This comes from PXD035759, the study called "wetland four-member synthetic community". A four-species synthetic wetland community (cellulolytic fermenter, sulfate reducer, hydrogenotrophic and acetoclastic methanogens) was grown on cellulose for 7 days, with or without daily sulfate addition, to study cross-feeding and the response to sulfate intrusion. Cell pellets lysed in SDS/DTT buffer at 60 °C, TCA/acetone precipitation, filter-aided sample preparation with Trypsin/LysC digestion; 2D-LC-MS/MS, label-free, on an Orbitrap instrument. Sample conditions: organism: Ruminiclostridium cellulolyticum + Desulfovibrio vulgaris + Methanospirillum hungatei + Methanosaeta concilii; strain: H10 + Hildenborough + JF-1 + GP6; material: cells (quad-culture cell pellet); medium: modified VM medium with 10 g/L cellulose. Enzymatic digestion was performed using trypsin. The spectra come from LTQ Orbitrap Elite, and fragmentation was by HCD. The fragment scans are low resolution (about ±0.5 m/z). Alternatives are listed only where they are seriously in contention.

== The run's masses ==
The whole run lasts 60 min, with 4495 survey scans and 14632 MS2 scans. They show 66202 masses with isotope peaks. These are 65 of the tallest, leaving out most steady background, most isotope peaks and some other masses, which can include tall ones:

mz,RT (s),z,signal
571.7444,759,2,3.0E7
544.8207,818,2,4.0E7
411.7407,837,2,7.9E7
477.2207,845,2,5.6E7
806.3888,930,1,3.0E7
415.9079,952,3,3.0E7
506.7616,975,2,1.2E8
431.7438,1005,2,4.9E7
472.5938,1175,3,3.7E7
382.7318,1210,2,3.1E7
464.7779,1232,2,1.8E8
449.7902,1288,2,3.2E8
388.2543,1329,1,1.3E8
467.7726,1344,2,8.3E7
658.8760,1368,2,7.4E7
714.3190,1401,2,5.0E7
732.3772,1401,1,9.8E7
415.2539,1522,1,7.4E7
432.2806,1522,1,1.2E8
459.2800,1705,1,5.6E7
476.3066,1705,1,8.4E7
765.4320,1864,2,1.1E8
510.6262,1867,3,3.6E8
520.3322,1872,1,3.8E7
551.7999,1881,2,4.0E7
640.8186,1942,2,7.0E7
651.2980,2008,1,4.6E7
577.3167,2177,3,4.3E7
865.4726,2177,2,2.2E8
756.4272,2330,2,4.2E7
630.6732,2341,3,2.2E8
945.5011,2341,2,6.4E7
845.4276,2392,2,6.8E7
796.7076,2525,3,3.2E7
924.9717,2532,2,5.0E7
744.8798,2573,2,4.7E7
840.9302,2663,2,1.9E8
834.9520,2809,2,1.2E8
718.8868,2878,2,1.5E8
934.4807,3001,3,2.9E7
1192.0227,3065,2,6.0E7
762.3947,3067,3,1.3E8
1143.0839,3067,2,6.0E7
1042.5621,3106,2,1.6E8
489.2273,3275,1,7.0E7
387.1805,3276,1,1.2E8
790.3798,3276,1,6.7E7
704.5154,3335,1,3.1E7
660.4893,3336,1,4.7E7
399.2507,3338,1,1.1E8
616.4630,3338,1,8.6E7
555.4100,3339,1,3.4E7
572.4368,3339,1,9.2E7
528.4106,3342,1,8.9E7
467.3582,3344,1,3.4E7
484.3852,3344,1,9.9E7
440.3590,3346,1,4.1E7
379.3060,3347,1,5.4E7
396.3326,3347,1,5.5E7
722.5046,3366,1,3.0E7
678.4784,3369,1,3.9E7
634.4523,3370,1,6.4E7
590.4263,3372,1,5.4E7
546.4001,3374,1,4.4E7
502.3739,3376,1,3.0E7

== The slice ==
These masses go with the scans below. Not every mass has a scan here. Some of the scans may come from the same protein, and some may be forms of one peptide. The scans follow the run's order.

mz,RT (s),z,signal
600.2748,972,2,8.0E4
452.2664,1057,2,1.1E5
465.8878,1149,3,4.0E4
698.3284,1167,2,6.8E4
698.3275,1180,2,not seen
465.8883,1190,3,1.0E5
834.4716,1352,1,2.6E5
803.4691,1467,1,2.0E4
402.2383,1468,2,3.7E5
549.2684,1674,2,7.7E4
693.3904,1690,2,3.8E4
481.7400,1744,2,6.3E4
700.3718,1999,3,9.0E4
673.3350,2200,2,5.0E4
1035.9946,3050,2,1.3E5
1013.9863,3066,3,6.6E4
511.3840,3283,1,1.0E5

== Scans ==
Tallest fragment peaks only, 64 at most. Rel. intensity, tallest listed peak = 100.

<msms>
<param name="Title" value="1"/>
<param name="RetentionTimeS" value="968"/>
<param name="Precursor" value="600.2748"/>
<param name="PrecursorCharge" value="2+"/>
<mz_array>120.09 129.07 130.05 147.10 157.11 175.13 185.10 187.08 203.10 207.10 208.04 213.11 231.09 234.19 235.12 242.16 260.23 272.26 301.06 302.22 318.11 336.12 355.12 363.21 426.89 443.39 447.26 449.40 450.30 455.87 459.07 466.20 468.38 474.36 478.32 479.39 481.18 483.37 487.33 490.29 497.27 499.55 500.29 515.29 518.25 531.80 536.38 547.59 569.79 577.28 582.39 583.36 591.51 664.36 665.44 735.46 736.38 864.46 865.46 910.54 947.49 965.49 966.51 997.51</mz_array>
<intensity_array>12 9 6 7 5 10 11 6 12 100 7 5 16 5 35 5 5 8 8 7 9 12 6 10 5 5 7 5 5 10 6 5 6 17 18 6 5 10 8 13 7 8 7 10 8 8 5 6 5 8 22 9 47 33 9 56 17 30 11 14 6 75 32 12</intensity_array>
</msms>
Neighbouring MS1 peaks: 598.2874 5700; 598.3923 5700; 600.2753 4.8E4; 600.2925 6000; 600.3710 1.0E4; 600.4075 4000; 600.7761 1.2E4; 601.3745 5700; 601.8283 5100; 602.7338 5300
Peaks accounted for: y1+ +K 147.10; y3+ +SE 363.21; y4+ +D 478.32; y5+ +V 577.28; y6+ +S 664.36; y7+ +A 735.46; y8+ +E 864.46; y9+ +T 965.49; y9++ 483.37; b2+ +SF 235.12; b3+ +T 336.12; b5+ +EA 536.38; y1-H2O+ 129.07; y9-H2O+ 947.49; y9-H2O++ 474.36; b3-H2O+ 318.11; b4-H2O+ 447.26; b5-H2O+ 518.25; a2+ 207.10; parent-H2O++ 591.51; immonium F 120.09; y4+ isotope 479.39; y6+ isotope 665.44; y7+ isotope 736.38; y8+ isotope 865.46; y9+ isotope 966.51
Putative IDs:
#1 SFTEASVDSEK	0.99
Protein: AMP-dependent synthetase and ligase (Ccel_0896, B8I8N5)

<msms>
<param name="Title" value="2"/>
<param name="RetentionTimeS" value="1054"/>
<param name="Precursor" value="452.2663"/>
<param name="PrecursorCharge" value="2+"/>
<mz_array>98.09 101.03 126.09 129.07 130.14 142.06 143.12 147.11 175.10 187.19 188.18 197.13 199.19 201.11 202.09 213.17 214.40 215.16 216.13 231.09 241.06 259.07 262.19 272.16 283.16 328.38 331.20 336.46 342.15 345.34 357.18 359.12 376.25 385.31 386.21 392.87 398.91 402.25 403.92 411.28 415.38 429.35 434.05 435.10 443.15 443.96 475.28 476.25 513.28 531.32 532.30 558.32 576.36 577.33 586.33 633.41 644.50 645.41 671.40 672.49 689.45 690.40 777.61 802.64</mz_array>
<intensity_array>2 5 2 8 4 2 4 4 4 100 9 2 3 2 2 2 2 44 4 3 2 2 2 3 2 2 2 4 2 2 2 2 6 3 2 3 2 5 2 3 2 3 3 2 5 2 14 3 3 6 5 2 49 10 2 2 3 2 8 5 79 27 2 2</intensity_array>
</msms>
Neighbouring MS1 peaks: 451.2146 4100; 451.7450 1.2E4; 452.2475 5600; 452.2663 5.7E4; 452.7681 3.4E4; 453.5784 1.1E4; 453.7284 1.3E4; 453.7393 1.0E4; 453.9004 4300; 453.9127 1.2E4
Peaks accounted for: y1+ +R 175.10; y2+ +S 262.19; y3+ +N 376.25; y4+ +V 475.28; y5+ +T 576.36; y6+ +L 689.45; b2+ +TL 215.16; b4+ +LT 429.35; y6-H2O+ 671.40; b2-H2O+ 197.13; b4-H2O+ 411.28; a2+ 187.19; y4+ isotope 476.25; y5+ isotope 577.33; y6+ isotope 690.40
Putative IDs:
#1 TLLTVNSR	0.99
Protein: Large ribosomal subunit protein uL18 (rplE, F4BZU4, Methanothrix soehngenii)

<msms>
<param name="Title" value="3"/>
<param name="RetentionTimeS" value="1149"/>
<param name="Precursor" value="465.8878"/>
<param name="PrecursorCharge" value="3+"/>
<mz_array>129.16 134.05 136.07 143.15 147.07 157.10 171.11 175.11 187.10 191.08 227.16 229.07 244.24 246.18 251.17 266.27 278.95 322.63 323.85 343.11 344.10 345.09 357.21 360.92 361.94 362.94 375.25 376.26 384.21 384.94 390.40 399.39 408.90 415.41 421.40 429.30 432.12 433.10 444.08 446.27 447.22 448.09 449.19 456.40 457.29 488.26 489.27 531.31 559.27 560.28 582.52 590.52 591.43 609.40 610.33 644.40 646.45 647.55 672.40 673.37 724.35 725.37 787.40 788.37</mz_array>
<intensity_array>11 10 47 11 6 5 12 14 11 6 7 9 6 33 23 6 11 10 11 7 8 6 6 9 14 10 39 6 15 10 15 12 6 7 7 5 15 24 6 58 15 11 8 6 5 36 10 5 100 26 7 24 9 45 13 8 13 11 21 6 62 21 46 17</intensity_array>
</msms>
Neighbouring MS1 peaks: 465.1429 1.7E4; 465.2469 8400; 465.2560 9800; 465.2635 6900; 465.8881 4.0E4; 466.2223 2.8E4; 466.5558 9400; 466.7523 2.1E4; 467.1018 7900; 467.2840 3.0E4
Peaks accounted for: y1+ +R 175.11; y2+ +A 246.18; y3+ +E 375.25; y4+ +A 446.27; y5+ +Y 609.40; y6+ +D 724.35; b2+ +SR 244.24; b3++ +E 187.10; b4+ +D 488.26; b5+ +A 559.27; b6+ +I 672.40; b7+ +D 787.40; y1-H2O+ 157.10; y3-H2O+ 357.21; y4-NH3+ 429.30; b2-NH3+ 227.16; a5+ 531.31; immonium Y 136.07; y3+ isotope 376.26; y4+ isotope 447.22; b4+ isotope 489.27; b5+ isotope 560.28; y5+ isotope 610.33; b6+ isotope 673.37; y6+ isotope 725.37; b7+ isotope 788.37
Putative IDs:
#1 SREDAIDYAEAR	0.99
Protein: Argininosuccinate synthase (argG, B8I1A1)

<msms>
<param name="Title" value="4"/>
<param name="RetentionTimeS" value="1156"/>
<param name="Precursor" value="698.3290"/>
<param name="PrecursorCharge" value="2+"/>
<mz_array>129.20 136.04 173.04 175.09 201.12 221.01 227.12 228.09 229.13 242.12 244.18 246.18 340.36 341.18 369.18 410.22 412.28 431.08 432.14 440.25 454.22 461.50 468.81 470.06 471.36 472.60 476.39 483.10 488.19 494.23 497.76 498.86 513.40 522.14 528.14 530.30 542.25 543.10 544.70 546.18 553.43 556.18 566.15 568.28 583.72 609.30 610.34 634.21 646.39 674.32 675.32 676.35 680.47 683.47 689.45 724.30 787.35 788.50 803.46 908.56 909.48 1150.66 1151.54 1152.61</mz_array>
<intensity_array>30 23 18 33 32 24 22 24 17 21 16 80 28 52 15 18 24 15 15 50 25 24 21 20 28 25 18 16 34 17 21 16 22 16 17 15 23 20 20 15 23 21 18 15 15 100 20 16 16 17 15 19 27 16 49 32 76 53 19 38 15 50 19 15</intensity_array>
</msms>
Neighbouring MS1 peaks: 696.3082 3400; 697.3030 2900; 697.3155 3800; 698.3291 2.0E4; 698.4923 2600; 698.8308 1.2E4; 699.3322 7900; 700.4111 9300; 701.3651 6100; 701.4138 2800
Same neutral mass as scan 3, at another charge and at about the same time. Shared peaks include scan 3's b2+, b4+, b7+, y1+, y2+, y5+ and y6+.
Peaks accounted for: y1+ +R 175.09; y2+ +A 246.18; y5+ +YAE 609.30; y6+ +D 724.30; y8+ +AI 908.56; b2+ +SR 244.18; b4+ +ED 488.19; b7+ +AID 787.35; b10+ +YAE 1150.66; y2-H2O+ 228.09; b2-NH3+ 227.12; b5-NH3+ 542.25; parent-H2O++ 689.45; immonium Y 136.04; y5+ isotope 610.34; y8+ isotope 909.48; b10+ isotope 1151.54
Putative IDs:
#1 SREDAIDYAEAR	0.99
Protein: Argininosuccinate synthase (argG, B8I1A1)

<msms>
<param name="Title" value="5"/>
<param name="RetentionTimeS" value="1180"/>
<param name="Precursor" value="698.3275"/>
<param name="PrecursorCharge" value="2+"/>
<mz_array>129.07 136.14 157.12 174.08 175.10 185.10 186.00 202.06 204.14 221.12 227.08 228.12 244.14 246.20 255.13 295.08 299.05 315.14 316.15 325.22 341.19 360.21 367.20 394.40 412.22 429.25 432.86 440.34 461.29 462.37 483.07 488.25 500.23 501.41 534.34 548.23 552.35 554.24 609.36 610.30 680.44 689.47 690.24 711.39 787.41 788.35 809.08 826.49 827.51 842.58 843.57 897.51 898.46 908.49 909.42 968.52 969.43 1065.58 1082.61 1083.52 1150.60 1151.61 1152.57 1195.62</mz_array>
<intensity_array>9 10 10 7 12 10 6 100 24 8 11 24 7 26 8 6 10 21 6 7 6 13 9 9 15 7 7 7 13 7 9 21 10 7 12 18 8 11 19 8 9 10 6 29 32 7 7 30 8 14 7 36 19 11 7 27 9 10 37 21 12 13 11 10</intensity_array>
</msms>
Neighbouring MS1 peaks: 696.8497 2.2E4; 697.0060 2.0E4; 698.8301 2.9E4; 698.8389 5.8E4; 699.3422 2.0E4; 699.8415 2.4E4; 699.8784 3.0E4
Same neutral mass as scan 3, at another charge. The peaks in common include that scan's b2+, b4+, b7+, y1+, y2+ and y5+.
Peaks accounted for: y1+ +R 175.10; y2+ +A 246.20; y5+ +YAE 609.36; y8+ +AID 908.49; y10+ +ED 1152.57; b2+ +SR 244.14; b4+ +ED 488.25; b7+ +AID 787.41; b7++ 394.40; b10+ +YAE 1150.60; y1-H2O+ 157.12; y2-H2O+ 228.12; y4-NH3+ 429.25; b2-NH3+ 227.08; parent-H2O++ 689.47; immonium Y 136.14; y5+ isotope 610.30; b7+ isotope 788.35; y8+ isotope 909.42
Putative IDs:
#1 SREDAIDYAEAR	0.90
Protein: Argininosuccinate synthase (argG, B8I1A1)

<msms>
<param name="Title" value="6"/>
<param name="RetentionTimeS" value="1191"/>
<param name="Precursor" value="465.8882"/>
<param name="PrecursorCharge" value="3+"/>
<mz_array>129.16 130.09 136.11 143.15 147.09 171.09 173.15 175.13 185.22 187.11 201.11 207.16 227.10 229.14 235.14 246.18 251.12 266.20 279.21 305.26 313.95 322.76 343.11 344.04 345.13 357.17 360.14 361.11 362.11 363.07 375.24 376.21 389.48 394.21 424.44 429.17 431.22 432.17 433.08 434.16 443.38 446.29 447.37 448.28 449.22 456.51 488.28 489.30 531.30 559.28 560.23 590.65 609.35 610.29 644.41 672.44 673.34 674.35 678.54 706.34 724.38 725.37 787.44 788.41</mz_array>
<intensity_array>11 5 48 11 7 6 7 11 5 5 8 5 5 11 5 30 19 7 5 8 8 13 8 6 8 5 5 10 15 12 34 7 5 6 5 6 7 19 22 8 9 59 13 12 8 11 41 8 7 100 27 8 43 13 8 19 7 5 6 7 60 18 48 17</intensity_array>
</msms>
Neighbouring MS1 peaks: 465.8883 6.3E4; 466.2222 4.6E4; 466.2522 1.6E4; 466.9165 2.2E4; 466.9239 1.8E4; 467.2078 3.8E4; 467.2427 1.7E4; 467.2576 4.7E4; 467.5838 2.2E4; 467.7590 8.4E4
The same neutral mass as scan 4, at another charge. Recurring here: scan 4's b4+, b7+, y1+, y2+, y5+ and y6+.
Peaks accounted for: y1+ +R 175.13; y2+ +A 246.18; y3+ +E 375.24; y4+ +A 446.29; y5+ +Y 609.35; y5++ 305.26; y6+ +D 724.38; b3++ +SRE 187.11; b4+ +D 488.28; b5+ +A 559.28; b6+ +I 672.44; b7+ +D 787.44; b7++ 394.21; y2-NH3+ 229.14; y6-H2O+ 706.34; a5+ 531.30; immonium Y 136.11; y3+ isotope 376.21; y4+ isotope 447.37; b4+ isotope 489.30; b5+ isotope 560.23; y5+ isotope 610.29; b6+ isotope 673.34; y6+ isotope 725.37; b7+ isotope 788.41
Putative IDs:
#1 SREDAIDYAEAR	0.99
Protein: Argininosuccinate synthase (argG, B8I1A1)

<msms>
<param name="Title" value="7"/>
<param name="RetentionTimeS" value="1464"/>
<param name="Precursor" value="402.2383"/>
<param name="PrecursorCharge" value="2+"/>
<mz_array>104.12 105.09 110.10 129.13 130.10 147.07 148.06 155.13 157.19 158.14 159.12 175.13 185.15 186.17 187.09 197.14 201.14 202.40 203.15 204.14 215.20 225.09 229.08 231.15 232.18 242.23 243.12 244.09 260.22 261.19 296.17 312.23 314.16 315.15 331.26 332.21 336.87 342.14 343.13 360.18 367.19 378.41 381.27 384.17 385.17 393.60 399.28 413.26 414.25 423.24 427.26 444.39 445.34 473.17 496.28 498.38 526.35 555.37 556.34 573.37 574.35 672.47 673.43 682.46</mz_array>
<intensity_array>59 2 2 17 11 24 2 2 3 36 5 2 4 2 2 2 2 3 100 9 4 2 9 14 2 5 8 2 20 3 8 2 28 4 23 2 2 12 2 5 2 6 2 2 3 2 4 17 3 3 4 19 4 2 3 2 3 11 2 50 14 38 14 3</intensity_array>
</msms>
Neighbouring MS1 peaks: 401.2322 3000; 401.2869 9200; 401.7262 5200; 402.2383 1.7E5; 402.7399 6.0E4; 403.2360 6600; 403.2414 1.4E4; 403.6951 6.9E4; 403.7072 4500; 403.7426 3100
Peaks accounted for: y1+ +K 147.07; y2+ +I 260.22; y3+ +A 331.26; y4+ +I 444.39; y5+ +E 573.37; y6+ +V 672.47; b2+ +MV 231.15; b3+ +E 360.18; y1-H2O+ 129.13; y2-H2O+ 242.23; y2-NH3+ 243.12; y3-NH3+ 314.16; y4-NH3+ 427.26; y5-H2O+ 555.37; b3-H2O+ 342.14; b5-H2O+ 526.35; a2+ 203.15; y5+ isotope 574.35; y6+ isotope 673.43
Putative IDs:
#1 MVEIAIK	0.99
Protein: Argininosuccinate synthase (argG, B8I1A1)

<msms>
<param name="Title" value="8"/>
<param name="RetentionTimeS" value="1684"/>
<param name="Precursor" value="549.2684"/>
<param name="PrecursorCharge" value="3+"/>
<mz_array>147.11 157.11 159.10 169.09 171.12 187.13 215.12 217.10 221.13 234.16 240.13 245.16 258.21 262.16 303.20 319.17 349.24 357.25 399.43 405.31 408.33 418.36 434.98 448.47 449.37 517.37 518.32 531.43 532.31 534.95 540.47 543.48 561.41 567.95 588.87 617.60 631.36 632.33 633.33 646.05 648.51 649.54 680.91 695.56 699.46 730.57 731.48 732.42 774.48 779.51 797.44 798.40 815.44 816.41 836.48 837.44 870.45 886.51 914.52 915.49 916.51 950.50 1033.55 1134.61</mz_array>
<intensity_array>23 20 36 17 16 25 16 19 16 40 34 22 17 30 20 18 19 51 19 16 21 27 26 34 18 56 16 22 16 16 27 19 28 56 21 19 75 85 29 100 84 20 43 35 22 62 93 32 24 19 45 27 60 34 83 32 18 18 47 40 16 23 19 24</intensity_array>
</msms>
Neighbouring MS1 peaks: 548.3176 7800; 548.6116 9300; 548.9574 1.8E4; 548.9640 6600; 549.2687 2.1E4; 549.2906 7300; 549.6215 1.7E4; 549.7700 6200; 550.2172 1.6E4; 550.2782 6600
Peaks accounted for: nothing assigned
Putative IDs: unassigned

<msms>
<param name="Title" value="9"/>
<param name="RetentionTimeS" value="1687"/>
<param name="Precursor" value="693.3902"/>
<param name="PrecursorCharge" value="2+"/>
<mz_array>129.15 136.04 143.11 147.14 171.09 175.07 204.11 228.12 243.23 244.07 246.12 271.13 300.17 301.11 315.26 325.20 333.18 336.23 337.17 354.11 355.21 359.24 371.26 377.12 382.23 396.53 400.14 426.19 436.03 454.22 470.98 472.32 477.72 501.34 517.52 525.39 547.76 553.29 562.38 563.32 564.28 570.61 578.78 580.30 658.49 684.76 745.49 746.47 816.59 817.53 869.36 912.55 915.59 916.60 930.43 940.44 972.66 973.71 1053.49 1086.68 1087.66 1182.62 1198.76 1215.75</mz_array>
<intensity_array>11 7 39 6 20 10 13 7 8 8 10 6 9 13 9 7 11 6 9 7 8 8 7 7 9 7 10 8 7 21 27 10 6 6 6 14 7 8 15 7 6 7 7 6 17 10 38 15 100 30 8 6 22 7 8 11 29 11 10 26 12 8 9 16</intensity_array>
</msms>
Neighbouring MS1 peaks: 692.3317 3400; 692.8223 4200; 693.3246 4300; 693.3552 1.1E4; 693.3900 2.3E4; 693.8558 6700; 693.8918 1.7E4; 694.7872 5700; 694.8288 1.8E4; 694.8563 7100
Peaks accounted for: y1+ +R 175.07; y2+ +A 246.12; y3+ +I 359.24; y4+ +I 472.32; y6+ +SV 658.49; y7+ +S 745.49; y8+ +A 816.59; y9+ +V 915.59; y10+ +G 972.66; y11+ +N 1086.68; y12+ +E 1215.75; b2+ +AV 171.09; b3+ +E 300.17; y2-H2O+ 228.12; y12-NH3+ 1198.76; b5-NH3+ 454.22; b6-NH3+ 553.29; a2+ 143.11; parent-H2O++ 684.76; y7+ isotope 746.47; y8+ isotope 817.53; y9+ isotope 916.60; y10+ isotope 973.71; y11+ isotope 1087.66
Putative IDs:
#1 AVENGVASSVIIAR	0.99
Protein: Ribosomal protein L7Ae/L30e/S12e/Gadd45 (Ccel_0314, B8I5N4)

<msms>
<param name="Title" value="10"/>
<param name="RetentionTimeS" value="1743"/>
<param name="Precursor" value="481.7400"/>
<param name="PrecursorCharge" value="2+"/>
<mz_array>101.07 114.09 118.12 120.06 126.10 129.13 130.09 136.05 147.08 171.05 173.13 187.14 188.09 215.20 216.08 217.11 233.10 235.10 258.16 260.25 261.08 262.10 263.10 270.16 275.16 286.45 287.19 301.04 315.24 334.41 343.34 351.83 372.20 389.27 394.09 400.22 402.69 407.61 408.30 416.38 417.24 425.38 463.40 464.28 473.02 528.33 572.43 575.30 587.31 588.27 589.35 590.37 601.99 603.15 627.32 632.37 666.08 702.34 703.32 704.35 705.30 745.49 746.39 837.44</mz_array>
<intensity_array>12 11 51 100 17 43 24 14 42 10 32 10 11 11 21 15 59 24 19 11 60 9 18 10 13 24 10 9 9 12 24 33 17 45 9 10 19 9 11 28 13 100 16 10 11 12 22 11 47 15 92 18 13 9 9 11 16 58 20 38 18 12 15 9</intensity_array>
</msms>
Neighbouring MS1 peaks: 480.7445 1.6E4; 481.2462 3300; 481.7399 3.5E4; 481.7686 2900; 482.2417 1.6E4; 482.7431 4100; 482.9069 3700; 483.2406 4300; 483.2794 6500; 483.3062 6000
Peaks accounted for: nothing assigned
Putative IDs: unidentified

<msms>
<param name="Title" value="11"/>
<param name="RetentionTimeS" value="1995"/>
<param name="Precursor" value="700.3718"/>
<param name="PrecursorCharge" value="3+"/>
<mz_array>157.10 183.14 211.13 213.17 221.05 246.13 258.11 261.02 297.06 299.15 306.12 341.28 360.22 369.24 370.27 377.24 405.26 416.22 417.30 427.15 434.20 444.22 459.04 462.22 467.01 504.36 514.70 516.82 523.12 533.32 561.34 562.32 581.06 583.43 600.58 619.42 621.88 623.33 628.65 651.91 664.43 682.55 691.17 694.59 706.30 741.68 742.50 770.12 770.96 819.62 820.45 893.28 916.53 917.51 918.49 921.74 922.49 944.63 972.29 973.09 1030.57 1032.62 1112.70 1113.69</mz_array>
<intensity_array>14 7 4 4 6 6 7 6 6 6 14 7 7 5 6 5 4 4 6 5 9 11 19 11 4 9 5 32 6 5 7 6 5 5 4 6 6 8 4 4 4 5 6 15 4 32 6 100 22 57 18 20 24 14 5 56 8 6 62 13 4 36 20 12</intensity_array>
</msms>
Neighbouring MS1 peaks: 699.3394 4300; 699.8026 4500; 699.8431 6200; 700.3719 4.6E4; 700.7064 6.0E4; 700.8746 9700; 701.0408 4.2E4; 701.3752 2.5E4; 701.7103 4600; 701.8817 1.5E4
Peaks accounted for: y2+ +VK 246.13; y4+ +EE 504.36; y5+ +D 619.42; y6+ +S 706.30; y8+ +PL 916.53; y8++ 459.04; y10+ +PV 1112.70; y12++ +SK 664.43; y14++ +PG 741.68; y15++ +G 770.12; y17++ +FV 893.28; y18++ +G 921.74; y19++ +T 972.29; b2+ +GV 157.10; b3+ +T 258.11; b5+ +GF 462.22; b6+ +V 561.34; b5-H2O+ 444.22; y7+ or y16++ 819.62; parent-H2O+++ 694.59; y8+ isotope 917.51; y10+ isotope 1113.69
Putative IDs:
#1 GVTGFVGPGSKPVPLSDEEVK	0.99
Protein: Transcription termination/antitermination protein NusG (nusG, B8I5B4)

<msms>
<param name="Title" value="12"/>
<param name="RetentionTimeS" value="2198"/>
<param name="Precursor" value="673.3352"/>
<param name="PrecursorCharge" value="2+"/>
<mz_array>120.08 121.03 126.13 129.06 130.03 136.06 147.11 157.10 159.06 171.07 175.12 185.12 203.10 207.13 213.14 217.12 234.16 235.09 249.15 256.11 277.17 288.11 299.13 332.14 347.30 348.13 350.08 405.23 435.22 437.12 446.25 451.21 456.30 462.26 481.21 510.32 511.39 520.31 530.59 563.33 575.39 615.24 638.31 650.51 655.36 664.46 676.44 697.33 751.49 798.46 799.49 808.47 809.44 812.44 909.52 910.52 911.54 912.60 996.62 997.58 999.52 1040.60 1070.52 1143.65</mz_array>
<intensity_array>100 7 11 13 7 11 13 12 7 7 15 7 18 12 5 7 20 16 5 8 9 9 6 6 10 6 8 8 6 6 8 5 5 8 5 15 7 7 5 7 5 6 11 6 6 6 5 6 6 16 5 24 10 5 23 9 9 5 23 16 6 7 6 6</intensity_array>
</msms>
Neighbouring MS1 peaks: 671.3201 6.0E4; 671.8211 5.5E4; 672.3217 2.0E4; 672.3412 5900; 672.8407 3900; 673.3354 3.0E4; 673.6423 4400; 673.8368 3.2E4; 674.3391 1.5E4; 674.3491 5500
Peaks accounted for: y1+ +K 147.11; y2+ +S 234.16; y3+ +I 347.30; y4+ +Y 510.32; y5+ +Q 638.31; y6+ +L 751.49; y7+ +G 808.47; y8+ +T 909.52; y9+ +S 996.62; y10+ +F 1143.65; b2+ +SD 203.10; b3+ +F 350.08; b4+ +S 437.12; b9+ 999.52; y1-H2O+ 129.06; y2-NH3+ 217.12; b2-H2O+ 185.12; b3-H2O+ 332.14; b5-H2O+ 520.31; a2+ 175.12; parent-H2O++ 664.46; immonium F 120.08; immonium Y 136.06; y4+ isotope 511.39; y7+ isotope 809.44; y8+ isotope 910.52; y9+ isotope 997.58
Putative IDs:
#1 SDFSTGLQYISK	0.99
Protein: Putative sensor with HAMP domain (Ccel_1137, B8HZZ4)

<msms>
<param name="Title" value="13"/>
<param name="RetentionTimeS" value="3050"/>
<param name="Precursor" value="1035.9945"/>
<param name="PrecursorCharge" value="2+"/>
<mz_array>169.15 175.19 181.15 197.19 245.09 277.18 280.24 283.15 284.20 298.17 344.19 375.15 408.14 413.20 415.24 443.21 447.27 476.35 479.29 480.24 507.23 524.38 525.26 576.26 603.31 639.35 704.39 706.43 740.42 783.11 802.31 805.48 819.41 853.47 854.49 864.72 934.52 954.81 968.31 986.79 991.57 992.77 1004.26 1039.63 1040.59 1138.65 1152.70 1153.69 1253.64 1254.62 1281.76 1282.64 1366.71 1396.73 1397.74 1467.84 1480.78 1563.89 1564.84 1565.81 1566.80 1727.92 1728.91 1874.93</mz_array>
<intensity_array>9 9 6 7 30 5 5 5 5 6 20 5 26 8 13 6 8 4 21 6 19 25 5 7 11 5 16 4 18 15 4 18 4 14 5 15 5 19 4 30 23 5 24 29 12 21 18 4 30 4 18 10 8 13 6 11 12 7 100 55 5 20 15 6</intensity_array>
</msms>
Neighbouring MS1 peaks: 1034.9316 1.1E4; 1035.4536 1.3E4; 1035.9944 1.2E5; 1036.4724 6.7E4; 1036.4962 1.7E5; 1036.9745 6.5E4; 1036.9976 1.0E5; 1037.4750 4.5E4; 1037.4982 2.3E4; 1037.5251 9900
Peaks accounted for: y1+ +R 175.19; y4+ +TTF 524.38; y5+ +D 639.35; y6+ +T 740.42; y7+ +I 853.47; y8+ +W 1039.63; y9+ +I 1152.70; y10+ +E 1281.76; y11+ +D 1396.73; y12+ +A 1467.84; y13+ +P 1564.84; y13++ 783.11; y14+ +Y 1727.92; y14++ 864.72; y15+ +M[Oxidation] 1874.93; y16++ +P 986.79; b2+ +VP 197.19; b3+ +M[Oxidation] 344.19; b4+ +Y 507.23; a2+ 169.15; a4+ 479.29; a5+ 576.26; y4+ isotope 525.26; y7+ isotope 854.49; y8+ isotope 1040.59; y9+ isotope 1153.69; y10+ isotope 1282.64; y11+ isotope 1397.74; y13+ isotope 1565.81; y14+ isotope 1728.91
Putative IDs:
#1 VPM[Oxidation]YPADEIWITDTTFR	0.99
Protein: Pyruvate carboxyltransferase (Ccel_2177, B8I486)

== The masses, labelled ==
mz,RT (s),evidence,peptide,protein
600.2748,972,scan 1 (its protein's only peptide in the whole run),SFTEASVDSEK,AMP-dependent synthetase and ligase (B8I8N5) (rests on one peptide)
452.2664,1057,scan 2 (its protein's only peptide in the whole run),TLLTVNSR,rplE (rests on one peptide)
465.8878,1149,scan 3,SREDAIDYAEAR,argG
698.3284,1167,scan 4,SREDAIDYAEAR,argG
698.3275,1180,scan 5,SREDAIDYAEAR,argG
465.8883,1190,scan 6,SREDAIDYAEAR,argG
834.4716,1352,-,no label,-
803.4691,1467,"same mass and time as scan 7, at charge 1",MVEIAIK,argG
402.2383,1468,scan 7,MVEIAIK,argG
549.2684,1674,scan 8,no label,-
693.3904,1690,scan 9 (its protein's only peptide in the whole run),AVENGVASSVIIAR,Ribosomal protein L7Ae/L30e/S12e/Gadd45 (B8I5N4) (rests on one peptide)
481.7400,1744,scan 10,no label,-
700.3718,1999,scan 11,GVTGFVGPGSKPVPLSDEEVK,nusG
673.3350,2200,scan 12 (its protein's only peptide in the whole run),SDFSTGLQYISK,Putative sensor with HAMP domain (B8HZZ4) (rests on one peptide)
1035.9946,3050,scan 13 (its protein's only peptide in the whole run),VPM[Oxidation]YPADEIWITDTTFR,Pyruvate carboxyltransferase (B8I486) (rests on one peptide)
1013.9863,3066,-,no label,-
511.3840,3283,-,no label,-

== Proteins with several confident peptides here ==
- Scans 3, 4, 5, 6 and 7: 2 peptides of Argininosuccinate synthase (argG, B8I1A1). These scans cover residues 102-108 and 152-163 of its 404 residues.